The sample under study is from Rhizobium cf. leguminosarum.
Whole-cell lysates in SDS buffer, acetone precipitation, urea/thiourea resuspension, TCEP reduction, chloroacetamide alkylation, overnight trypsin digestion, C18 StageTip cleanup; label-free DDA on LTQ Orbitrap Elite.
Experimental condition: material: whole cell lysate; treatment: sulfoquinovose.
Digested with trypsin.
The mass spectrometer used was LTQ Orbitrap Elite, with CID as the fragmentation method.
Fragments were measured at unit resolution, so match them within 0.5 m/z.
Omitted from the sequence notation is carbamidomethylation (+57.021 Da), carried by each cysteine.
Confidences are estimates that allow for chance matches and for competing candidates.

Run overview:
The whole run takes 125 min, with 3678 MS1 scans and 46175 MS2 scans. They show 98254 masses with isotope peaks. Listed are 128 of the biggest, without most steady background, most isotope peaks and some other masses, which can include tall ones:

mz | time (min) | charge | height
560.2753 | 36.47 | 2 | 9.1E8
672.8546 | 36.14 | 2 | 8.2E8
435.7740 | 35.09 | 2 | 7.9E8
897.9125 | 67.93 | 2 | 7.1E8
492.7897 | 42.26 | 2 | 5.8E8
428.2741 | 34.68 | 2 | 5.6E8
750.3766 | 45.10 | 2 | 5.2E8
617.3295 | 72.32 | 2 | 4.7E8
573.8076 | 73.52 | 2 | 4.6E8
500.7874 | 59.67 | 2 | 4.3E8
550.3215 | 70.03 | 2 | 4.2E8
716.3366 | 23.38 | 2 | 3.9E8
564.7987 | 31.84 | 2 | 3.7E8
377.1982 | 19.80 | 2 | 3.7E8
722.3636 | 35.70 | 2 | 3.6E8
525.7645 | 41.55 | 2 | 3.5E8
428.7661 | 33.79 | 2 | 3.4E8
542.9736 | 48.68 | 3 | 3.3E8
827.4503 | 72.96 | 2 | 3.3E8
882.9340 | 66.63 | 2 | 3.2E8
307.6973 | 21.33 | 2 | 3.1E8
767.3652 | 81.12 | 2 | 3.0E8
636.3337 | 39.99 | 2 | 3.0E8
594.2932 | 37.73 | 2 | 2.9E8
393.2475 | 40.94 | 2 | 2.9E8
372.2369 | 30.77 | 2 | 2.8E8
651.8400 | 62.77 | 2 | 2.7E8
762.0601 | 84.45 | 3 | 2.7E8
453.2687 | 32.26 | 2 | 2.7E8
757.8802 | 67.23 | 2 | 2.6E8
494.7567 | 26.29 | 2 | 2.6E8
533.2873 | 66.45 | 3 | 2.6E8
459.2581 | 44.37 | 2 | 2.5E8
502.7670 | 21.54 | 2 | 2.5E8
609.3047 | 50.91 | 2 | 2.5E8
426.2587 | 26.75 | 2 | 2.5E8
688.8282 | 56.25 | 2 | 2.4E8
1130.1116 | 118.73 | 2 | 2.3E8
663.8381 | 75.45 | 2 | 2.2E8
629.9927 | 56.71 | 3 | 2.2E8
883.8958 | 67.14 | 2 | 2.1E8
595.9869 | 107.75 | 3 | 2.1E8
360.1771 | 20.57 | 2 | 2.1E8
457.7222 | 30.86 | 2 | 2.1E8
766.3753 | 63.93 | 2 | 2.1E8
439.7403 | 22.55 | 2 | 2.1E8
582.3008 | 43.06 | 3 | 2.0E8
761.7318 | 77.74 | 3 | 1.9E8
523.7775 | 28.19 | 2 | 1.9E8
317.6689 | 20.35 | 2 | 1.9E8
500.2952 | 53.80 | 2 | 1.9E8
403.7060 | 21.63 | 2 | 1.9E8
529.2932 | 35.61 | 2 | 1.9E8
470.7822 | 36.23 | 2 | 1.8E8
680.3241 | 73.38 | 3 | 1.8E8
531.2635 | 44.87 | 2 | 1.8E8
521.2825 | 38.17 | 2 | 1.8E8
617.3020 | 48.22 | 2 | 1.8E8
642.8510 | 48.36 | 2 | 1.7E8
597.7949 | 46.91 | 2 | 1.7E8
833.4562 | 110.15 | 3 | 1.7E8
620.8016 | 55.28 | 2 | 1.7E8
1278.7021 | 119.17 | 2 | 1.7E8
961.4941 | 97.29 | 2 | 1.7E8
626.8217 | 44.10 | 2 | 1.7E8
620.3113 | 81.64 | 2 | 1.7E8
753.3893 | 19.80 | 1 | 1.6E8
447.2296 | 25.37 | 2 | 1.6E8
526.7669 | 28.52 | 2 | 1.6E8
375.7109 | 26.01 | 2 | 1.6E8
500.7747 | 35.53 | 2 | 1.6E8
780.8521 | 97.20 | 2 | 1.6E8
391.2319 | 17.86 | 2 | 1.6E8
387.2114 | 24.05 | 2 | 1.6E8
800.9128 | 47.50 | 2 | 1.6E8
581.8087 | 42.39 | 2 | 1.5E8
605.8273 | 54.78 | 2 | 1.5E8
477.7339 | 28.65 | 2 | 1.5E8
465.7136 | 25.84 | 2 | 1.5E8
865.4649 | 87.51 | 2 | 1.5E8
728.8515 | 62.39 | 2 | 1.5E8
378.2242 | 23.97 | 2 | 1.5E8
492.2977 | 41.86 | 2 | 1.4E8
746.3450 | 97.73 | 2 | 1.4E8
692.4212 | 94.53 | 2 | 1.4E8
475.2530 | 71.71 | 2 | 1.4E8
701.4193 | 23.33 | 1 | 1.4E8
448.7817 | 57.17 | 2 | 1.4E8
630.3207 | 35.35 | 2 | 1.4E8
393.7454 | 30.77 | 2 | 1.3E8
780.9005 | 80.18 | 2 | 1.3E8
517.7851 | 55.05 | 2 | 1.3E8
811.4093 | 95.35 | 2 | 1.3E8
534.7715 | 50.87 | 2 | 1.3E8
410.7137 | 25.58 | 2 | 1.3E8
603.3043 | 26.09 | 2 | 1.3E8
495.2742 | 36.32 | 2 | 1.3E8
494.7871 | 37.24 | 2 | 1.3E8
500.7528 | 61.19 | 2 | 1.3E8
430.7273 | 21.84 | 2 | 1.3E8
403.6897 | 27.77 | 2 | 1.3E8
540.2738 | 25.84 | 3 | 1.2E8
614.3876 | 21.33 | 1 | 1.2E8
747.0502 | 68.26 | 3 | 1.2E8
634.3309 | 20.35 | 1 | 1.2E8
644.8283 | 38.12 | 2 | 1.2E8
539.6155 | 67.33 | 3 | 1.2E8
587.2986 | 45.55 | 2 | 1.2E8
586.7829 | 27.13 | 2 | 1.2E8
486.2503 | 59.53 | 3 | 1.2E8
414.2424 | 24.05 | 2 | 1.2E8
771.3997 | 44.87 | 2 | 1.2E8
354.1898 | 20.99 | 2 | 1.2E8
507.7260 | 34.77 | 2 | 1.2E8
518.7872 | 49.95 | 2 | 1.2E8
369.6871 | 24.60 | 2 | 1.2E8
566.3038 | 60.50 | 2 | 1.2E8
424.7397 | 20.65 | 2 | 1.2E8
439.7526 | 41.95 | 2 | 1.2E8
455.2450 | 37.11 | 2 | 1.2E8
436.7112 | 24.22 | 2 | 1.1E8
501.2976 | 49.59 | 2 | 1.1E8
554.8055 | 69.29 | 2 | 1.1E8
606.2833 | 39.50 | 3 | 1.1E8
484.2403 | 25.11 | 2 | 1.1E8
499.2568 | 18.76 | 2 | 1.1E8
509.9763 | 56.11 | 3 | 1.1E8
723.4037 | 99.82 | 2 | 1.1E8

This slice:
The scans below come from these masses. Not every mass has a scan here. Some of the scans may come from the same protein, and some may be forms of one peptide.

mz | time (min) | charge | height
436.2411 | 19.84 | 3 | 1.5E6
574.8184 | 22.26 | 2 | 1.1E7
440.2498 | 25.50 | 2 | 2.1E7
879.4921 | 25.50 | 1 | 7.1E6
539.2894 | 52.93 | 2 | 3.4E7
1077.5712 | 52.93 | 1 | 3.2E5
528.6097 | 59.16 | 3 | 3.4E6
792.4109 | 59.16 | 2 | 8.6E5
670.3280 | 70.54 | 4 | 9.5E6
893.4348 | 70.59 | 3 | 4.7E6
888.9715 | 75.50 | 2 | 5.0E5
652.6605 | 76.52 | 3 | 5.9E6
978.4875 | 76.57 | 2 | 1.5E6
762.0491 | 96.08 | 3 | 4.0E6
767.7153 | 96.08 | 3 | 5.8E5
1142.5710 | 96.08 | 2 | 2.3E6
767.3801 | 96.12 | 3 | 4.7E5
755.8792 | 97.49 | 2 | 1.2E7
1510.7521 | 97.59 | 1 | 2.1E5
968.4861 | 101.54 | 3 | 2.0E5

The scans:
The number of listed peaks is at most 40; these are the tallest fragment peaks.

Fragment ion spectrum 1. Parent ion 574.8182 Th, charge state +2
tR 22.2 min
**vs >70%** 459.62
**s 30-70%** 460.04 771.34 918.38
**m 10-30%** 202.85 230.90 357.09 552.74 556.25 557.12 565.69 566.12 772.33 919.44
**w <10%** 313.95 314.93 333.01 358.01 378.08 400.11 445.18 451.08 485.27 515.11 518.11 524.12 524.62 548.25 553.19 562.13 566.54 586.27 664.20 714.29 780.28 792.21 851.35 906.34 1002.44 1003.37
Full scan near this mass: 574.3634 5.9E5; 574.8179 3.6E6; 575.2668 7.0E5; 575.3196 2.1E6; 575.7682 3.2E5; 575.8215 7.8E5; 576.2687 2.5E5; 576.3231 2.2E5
Best hit: TEFGQTKPLK (99%)
From: a variant or close relative of Adenosylhomocysteinase (ahcY, B5ZV80, Rhizobium leguminosarum)
Peak labels:
- 202.85: a2
- 230.90: b2
- 357.09: y3
- 358.01: y3+i
- 378.08: b3
- 459.62: y8^2
- 485.27: y4
- 524.12: y9^2
- 565.69: precursor-H2O^2
- 586.27: y5
- 664.20: b6
- 714.29: y6
- 771.34: y7
- 772.33: y7+i
- 792.21: b7
- 918.38: y8
- 919.44: y8+i
- 1002.44: b9
- 1003.37: b9+i

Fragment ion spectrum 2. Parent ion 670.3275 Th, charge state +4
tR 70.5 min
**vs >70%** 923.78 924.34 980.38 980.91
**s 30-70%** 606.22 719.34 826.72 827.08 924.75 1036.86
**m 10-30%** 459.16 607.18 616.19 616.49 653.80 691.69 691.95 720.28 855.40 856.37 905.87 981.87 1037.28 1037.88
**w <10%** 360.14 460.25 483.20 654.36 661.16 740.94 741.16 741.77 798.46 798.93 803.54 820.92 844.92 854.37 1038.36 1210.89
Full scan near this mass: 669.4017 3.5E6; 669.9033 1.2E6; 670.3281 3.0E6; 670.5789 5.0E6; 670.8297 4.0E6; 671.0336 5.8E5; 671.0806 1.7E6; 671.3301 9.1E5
Best hit: AEAGEDVLSHPHSEEEEILFAQIK (90%)
From: Adenosylhomocysteinase (ahcY, B5ZV80, Rhizobium leguminosarum)
Peak labels:
- 360.14: y6^2
- 459.16: y4
- 460.25: y4+i
- 606.22: y5
- 607.18: y5+i
- 616.19: b17^3
- 691.95: b19^3
- 719.34: y6
- 720.28: y6+i
- 741.16: y19^3
- 844.92: b23^3
- 854.37: b9-H2O
- 924.34: b17^2
- 980.91: b18^2
- 1036.86: b19^2

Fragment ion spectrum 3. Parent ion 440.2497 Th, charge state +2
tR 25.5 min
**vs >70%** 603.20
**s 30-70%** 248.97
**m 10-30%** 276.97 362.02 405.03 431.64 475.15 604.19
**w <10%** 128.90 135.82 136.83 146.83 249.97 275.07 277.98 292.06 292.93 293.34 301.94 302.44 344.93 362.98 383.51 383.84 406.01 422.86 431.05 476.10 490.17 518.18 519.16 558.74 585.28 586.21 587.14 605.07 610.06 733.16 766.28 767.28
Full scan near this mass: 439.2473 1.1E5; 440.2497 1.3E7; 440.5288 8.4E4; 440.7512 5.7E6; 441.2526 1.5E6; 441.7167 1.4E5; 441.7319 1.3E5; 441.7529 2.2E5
Best hit: LYQLSQK (99%)
From: Adenosylhomocysteinase (ahcY, B5ZV80, Rhizobium leguminosarum)
Peak labels:
- 135.82: immonium Y
- 248.97: a2
- 275.07: y2
- 276.97: b2
- 301.94: y5^2
- 362.02: y3
- 362.98: y3+i
- 383.51: y6^2
- 405.03: b3
- 406.01: b3+i
- 431.05: precursor-H2O^2
- 475.15: y4
- 476.10: y4+i
- 518.18: b4
- 519.16: b4+i
- 585.28: y5-H2O
- 586.21: y5-NH3
- 603.20: y5
- 604.19: y5+i
- 733.16: b6
- 766.28: y6
- 767.28: y6+i

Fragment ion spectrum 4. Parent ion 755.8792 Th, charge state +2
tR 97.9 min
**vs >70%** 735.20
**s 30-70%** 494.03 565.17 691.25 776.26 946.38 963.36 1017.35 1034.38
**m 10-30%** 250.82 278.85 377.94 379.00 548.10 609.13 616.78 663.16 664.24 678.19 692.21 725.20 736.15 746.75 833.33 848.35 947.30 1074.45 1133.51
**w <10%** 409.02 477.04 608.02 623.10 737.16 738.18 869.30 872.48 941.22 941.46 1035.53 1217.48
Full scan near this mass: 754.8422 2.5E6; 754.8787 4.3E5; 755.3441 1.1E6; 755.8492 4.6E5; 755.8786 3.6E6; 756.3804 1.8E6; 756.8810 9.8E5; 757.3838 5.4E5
Best hit: DYVVADIGLADFGR (99%)
From: Adenosylhomocysteinase (ahcY, B5ZV80, Rhizobium leguminosarum)
Peak labels:
- 250.82: a2
- 278.85: b2
- 377.94: b3
- 379.00: y3
- 477.04: b4 or y4-NH3
- 494.03: y4
- 548.10: b5
- 565.17: y5
- 616.78: y12^2
- 663.16: b6
- 678.19: y6
- 735.20: y7
- 736.15: y7+i
- 746.75: precursor-H2O^2
- 776.26: b7
- 833.33: b8
- 848.35: y8
- 946.38: b9
- 947.30: b9+i
- 963.36: y9
- 1017.35: b10
- 1034.38: y10
- 1035.53: y10+i
- 1133.51: y11

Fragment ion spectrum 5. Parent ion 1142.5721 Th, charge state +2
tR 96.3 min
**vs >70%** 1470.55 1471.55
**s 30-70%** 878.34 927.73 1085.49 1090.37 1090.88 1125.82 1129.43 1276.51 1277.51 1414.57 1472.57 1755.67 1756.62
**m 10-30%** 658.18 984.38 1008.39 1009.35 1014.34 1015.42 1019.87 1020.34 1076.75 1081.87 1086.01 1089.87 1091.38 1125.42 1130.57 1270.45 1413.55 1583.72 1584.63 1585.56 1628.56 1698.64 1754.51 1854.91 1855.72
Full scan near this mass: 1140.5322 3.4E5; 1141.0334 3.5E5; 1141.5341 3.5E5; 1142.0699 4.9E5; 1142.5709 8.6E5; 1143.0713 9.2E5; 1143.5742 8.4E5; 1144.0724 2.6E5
Best hit: DMAIVGNIGHFDNEIEVAALR (99%)
From: Adenosylhomocysteinase (ahcY, B5ZV80, Rhizobium leguminosarum)
Peak labels:
- 658.18: y6
- 878.34: y16^2 or b16^2
- 927.73: y17^2 or b17^2
- 984.38: y18^2
- 1008.39: b10
- 1014.34: y9
- 1019.87: y19^2
- 1085.49: y20^2
- 1129.43: y10
- 1130.57: y10+i
- 1270.45: b12
- 1276.51: y11
- 1413.55: y12
- 1470.55: y13
- 1471.55: y13+i
- 1583.72: y14
- 1755.67: b16
- 1756.62: b16+i

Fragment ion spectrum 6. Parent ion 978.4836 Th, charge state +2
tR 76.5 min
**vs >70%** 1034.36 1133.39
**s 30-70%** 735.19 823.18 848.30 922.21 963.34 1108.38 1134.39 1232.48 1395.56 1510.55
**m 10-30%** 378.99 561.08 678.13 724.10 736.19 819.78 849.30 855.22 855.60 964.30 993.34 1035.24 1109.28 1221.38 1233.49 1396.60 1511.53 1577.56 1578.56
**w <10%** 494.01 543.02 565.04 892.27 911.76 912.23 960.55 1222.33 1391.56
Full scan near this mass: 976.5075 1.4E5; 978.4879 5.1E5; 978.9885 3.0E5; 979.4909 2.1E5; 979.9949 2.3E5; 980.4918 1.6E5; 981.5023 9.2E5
Against scan 4, this peptide measures about 445.21 Da heavier. Recurring here: that scan's y4, y5, y6, y7, y8, y9, y10 and y11. Moved by the same mass: that scan's b2 to 724.10 (b6 here), b3 to 823.18 (b7 here), b5 to 993.34 (b9 here), b6 to 1108.38 (b10 here), b7 to 1221.38 (b11 here).
Best hit: STEKDYVVADIGLADFGR (99%)
From: Adenosylhomocysteinase (ahcY, B5ZV80, Rhizobium leguminosarum)
Peak labels:
- 378.99: y3
- 494.01: y4
- 543.02: b5-H2O
- 561.08: b5
- 565.04: y5
- 678.13: y6
- 724.10: b6
- 735.19: y7
- 736.19: y7+i
- 819.78: y15^2
- 823.18: b7
- 848.30: y8
- 849.30: y8+i
- 922.21: b8
- 963.34: y9
- 964.30: y9+i
- 993.34: b9
- 1034.36: y10
- 1035.24: y10+i
- 1108.38: b10
- 1109.28: b10+i
- 1133.39: y11
- 1134.39: y11+i
- 1221.38: b11
- 1222.33: b11+i
- 1232.48: y12
- 1233.49: y12+i
- 1391.56: b13
- 1395.56: y13
- 1396.60: y13+i
- 1510.55: y14
- 1511.53: y14+i
- 1577.56: b15
- 1578.56: b15+i

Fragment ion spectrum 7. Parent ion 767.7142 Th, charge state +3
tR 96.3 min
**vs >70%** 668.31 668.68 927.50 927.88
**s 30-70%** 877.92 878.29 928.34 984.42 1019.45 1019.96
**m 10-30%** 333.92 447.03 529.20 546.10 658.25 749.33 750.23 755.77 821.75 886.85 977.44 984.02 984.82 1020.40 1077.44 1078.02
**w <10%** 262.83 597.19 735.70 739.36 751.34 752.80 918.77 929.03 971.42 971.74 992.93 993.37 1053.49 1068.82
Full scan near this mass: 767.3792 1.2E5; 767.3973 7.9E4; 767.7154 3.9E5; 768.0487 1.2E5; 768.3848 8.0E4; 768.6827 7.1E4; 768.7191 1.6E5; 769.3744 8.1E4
Best hit: DM(ox)AIVGNIGHFDNEIEVAALR isolated at M+1 (90%)
From: Adenosylhomocysteinase (ahcY, B5ZV80, Rhizobium leguminosarum)
Peak labels:
- 262.83: b2
- 333.92: b3
- 447.03: b4
- 529.20: y5
- 546.10: b5
- 658.25: y6
- 735.70: y13^2
- 821.75: b15^2
- 877.92: y16^2
- 886.85: b16^2
- 927.88: y17^2
- 971.74: b18^2
- 984.42: y18^2
- 1019.45: y19^2

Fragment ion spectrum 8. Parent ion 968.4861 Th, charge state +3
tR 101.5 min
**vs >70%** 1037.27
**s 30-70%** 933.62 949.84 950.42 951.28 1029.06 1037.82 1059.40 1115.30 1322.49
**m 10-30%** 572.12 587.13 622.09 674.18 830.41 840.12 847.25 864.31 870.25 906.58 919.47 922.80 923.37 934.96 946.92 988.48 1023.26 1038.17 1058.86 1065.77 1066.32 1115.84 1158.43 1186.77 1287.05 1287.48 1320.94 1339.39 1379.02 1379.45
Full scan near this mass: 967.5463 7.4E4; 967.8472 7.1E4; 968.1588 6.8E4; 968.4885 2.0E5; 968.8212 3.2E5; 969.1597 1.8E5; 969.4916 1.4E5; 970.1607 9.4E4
Best hit: WASCNIFSTQDHAAAAIAASGVPVFAIK (90%)
From: a variant or close relative of Adenosylhomocysteinase (ahcY, B5ZV80, Rhizobium leguminosarum)
Peak labels:
- 587.13: y12^2
- 674.18: y6
- 830.41: y8
- 906.58: y27^3
- 919.47: y19^2
- 923.37: b17^2
- 988.48: y10
- 1037.27: b20^2
- 1059.40: y11
- 1066.32: b21^2
- 1115.30: b22^2
- 1287.48: b25^2
- 1322.49: b26^2
- 1379.45: b27^2

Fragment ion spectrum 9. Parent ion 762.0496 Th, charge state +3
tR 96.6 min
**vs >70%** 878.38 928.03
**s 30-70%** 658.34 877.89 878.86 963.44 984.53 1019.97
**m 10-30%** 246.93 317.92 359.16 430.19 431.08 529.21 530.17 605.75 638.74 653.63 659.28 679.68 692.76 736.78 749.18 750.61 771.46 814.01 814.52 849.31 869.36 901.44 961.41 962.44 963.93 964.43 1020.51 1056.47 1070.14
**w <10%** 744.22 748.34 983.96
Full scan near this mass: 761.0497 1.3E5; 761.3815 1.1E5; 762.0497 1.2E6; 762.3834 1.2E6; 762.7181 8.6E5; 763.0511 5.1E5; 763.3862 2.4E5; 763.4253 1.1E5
Same neutral mass as scan 5, in a different charge state and at about the same time. Recurring here: scan 5's y6, y18^2 and y19^2.
Best hit: DMAIVGNIGHFDNEIEVAALR (99%)
From: Adenosylhomocysteinase (ahcY, B5ZV80, Rhizobium leguminosarum)
Peak labels:
- 246.93: b2
- 317.92: b3
- 359.16: y3
- 430.19: y4
- 431.08: b4
- 529.21: y5
- 530.17: b5
- 638.74: y11^2
- 658.34: y6
- 659.28: y6+i
- 692.76: b13^2
- 748.34: b14-H2O^2
- 771.46: y7
- 814.01: b15^2
- 849.31: y15^2
- 877.89: y16^2
- 878.86: b16^2
- 928.03: b17^2
- 963.44: b18^2
- 983.96: y18^2
- 1019.97: y19^2

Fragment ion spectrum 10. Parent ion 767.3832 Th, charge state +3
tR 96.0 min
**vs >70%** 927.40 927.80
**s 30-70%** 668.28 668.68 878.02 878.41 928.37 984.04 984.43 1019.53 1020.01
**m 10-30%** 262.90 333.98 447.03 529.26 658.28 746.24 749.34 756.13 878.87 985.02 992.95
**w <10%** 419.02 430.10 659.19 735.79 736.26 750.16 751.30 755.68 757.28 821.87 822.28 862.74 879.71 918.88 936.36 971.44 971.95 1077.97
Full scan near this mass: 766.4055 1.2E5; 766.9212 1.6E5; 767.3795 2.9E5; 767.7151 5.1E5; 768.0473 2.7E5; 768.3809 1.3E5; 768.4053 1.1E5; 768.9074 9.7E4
Against scan 5, the neutral mass is about 16.00 Da heavier. The peaks in common include scan 5's y6, y18^2 and y19^2.
Best hit: DM(ox)AIVGNIGHFDNEIEVAALR (90%)
From: Adenosylhomocysteinase (ahcY, B5ZV80, Rhizobium leguminosarum)
Peak labels:
- 262.90: b2
- 333.98: b3
- 419.02: a4
- 430.10: y4
- 447.03: b4
- 529.26: y5
- 658.28: y6
- 659.19: y6+i
- 735.79: y13^2
- 756.13: b14-H2O^2
- 822.28: b15^2
- 878.02: y16^2
- 918.88: y17-NH3^2 or y17-H2O^2
- 927.80: y17^2
- 936.36: b17^2
- 971.95: b18^2
- 984.43: y18^2
- 1020.01: y19^2

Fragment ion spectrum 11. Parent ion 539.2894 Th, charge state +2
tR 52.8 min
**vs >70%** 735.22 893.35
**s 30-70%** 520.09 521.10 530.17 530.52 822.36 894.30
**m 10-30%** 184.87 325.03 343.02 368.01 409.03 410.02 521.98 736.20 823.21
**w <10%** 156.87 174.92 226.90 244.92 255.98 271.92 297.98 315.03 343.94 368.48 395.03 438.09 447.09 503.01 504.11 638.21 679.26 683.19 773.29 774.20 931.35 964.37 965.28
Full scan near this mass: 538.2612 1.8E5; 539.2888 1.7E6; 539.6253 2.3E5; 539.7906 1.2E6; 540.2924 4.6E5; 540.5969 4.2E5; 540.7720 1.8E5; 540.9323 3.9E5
Best hit: LAASPGWFTK (99%)
From: Adenosylhomocysteinase (ahcY, B5ZV80, Rhizobium leguminosarum)
Peak labels:
- 156.87: a2
- 184.87: b2
- 255.98: b3
- 315.03: a4
- 325.03: b4-H2O
- 343.02: b4
- 368.01: y6^2
- 395.03: y3
- 438.09: y8-H2O^2
- 447.09: y8^2
- 530.17: precursor-H2O^2
- 638.21: y5
- 683.19: b7
- 735.22: y6
- 736.20: y6+i
- 822.36: y7
- 823.21: y7+i
- 893.35: y8
- 894.30: y8+i
- 931.35: b9
- 964.37: y9
- 965.28: y9+i

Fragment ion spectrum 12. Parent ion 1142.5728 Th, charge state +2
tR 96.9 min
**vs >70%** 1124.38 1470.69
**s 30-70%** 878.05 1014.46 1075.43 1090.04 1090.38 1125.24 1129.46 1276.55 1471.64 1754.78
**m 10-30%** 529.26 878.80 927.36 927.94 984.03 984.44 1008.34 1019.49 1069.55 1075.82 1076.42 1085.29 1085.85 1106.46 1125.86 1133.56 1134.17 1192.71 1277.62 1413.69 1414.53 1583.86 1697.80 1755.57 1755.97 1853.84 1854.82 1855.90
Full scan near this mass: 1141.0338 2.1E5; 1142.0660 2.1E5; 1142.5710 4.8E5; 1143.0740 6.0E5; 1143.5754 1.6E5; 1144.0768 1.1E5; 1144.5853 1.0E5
The same precursor as scan 5. Recurring here: that scan's y10, y11, y12, y13, y14, y18^2, y19^2 and y20^2.
Best hit: DMAIVGNIGHFDNEIEVAALR (99%)
From: Adenosylhomocysteinase (ahcY, B5ZV80, Rhizobium leguminosarum)
Peak labels:
- 529.26: y5
- 878.05: y16^2
- 927.36: y17^2
- 984.44: y18^2
- 1008.34: b10
- 1014.46: y9
- 1019.49: y19^2
- 1085.29: y20^2
- 1129.46: y10
- 1133.56: precursor-H2O^2
- 1276.55: y11
- 1277.62: y11+i
- 1413.69: y12
- 1414.53: y12+i
- 1470.69: y13
- 1471.64: y13+i
- 1583.86: y14
- 1697.80: y15
- 1754.78: y16
- 1853.84: y17
- 1854.82: b17
- 1855.90: b17+i

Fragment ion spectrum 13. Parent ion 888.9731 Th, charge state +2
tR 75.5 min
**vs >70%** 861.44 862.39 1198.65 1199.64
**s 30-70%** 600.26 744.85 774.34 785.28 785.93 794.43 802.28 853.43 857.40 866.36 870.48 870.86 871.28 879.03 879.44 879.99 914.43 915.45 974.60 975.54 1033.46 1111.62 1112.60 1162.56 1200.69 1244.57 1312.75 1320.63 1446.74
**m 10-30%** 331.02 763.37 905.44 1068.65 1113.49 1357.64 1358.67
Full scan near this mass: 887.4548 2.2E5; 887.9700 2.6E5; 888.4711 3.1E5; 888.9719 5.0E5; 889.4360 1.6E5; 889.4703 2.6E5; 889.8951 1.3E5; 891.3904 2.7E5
Best hit: LTELSAEQAAYIGVSPK (90%)
From: a variant or close relative of Adenosylhomocysteinase (ahcY, B5ZV80, Rhizobium leguminosarum)
Peak labels:
- 331.02: y3
- 600.26: y6
- 763.37: y7
- 879.99: precursor-H2O^2
- 905.44: y9
- 1033.46: y10
- 1162.56: y11
- 1320.63: y13
- 1446.74: b14

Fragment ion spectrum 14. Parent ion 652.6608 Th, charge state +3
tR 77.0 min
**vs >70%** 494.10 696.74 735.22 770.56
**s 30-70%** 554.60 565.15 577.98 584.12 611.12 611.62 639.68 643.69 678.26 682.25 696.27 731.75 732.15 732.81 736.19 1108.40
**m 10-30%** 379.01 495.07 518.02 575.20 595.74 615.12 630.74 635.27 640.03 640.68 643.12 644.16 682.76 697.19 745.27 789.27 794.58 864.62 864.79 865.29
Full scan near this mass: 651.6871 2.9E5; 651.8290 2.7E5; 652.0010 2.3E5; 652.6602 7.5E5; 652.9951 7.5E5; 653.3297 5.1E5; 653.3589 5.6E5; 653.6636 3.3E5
The same neutral mass as scan 6, in a different charge state and at about the same time. Recurring here: that scan's b10, y3, y4, y5, y6 and y7.
Best hit: STEKDYVVADIGLADFGR (90%)
From: Adenosylhomocysteinase (ahcY, B5ZV80, Rhizobium leguminosarum)
Peak labels:
- 379.01: y3
- 494.10: y4
- 495.07: y4+i
- 518.02: y10^2
- 554.60: b10^2
- 565.15: y5
- 611.12: b11^2
- 630.74: b12-H2O^2
- 639.68: b12^2
- 678.26: y6
- 696.74: b13^2
- 732.15: b14^2
- 735.22: y7
- 736.19: y7+i
- 789.27: b15^2
- 1108.40: b10

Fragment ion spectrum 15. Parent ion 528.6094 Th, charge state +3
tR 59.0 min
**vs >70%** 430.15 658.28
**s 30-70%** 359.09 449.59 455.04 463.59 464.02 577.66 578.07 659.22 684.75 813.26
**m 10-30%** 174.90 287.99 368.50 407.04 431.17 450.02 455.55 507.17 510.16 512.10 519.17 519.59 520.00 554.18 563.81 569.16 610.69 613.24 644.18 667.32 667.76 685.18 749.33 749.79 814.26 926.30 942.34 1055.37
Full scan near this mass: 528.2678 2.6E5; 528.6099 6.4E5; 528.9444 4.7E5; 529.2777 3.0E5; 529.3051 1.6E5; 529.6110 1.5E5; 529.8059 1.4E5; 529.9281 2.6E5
Against scan 9, this peptide measures about 700.32 Da lighter. Recurring here: that scan's y3, y4 and y6. Moved by the same mass, divided by the ion's charge: scan 9's b15^2 to 463.59 (b8^2 here), b17^2 to 577.66 (b10^2 here), b18^2 to 613.24 (b11^2 here).
Best hit: IGHFDNEIEVAALR (99%)
From: Adenosylhomocysteinase (ahcY, B5ZV80, Rhizobium leguminosarum)
Peak labels:
- 174.90: y1
- 287.99: y2
- 359.09: y3
- 407.04: b7^2
- 430.15: y4
- 431.17: y4+i
- 455.04: b4
- 463.59: b8^2
- 519.17: b9-H2O^2
- 569.16: b10-NH3^2 or b10-H2O^2
- 577.66: b10^2
- 613.24: b11^2
- 658.28: y6
- 659.22: y6+i
- 813.26: b7
- 814.26: b7+i
- 926.30: b8
- 1055.37: b9

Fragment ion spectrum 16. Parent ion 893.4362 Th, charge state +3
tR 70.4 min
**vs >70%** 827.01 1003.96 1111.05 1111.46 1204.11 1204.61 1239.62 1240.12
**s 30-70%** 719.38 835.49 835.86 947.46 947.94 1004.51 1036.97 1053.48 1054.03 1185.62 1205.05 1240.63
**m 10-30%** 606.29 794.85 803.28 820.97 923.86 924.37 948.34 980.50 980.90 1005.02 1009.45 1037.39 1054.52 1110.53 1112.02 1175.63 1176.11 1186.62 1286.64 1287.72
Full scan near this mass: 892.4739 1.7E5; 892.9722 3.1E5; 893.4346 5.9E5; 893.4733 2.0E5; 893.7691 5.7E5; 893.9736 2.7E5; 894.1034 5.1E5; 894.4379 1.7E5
The same neutral mass as scan 2, in a different charge state and at about the same time. The peaks in common include that scan's b17^2, b18^2, b19^2, y5 and y6.
Best hit: AEAGEDVLSHPHSEEEEILFAQIK (99%)
From: Adenosylhomocysteinase (ahcY, B5ZV80, Rhizobium leguminosarum)
Peak labels:
- 606.29: y5
- 719.38: y6
- 794.85: b15^2
- 803.28: y21^3
- 827.01: y22^3
- 835.49: y14^2
- 923.86: b17^2
- 947.46: y16^2
- 980.50: b18^2
- 1003.96: y17^2
- 1009.45: b10
- 1036.97: b19^2
- 1054.03: y18^2
- 1110.53: b20^2
- 1111.46: y19^2
- 1175.63: y20^2
- 1204.11: y21^2
- 1239.62: y22^2

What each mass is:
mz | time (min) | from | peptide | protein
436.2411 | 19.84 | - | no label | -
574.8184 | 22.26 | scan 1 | TEFGQTKPLK | a variant or close relative of ahcY
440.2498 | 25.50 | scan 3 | LYQLSQK | ahcY
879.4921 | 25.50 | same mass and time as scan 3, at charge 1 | LYQLSQK | ahcY
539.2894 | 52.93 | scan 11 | LAASPGWFTK | ahcY
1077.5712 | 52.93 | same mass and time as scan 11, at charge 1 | LAASPGWFTK | ahcY
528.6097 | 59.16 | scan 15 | IGHFDNEIEVAALR | ahcY
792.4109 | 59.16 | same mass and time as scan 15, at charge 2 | IGHFDNEIEVAALR | ahcY
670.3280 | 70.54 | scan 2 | AEAGEDVLSHPHSEEEEILFAQIK | ahcY
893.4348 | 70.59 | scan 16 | AEAGEDVLSHPHSEEEEILFAQIK | ahcY
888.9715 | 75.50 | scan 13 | LTELSAEQAAYIGVSPK | a variant or close relative of ahcY
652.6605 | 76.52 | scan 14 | STEKDYVVADIGLADFGR | ahcY
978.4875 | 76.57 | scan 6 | STEKDYVVADIGLADFGR | ahcY
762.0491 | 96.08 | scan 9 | DMAIVGNIGHFDNEIEVAALR | ahcY
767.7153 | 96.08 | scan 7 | DM(ox)AIVGNIGHFDNEIEVAALR isolated at M+1 | ahcY
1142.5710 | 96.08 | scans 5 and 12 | DMAIVGNIGHFDNEIEVAALR | ahcY
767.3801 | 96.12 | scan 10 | DM(ox)AIVGNIGHFDNEIEVAALR | ahcY
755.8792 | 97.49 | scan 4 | DYVVADIGLADFGR | ahcY
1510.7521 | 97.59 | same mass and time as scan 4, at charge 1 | DYVVADIGLADFGR | ahcY
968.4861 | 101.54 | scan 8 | WASCNIFSTQDHAAAAIAASGVPVFAIK | a variant or close relative of ahcY

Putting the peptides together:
- Scans 1, 2, 3, 4, 5, 6, 7, 8, 9, 10, 11, 12, 13, 14, 15 and 16: 10 peptides of Adenosylhomocysteinase (ahcY, B5ZV80, Rhizobium leguminosarum) or of its close relatives.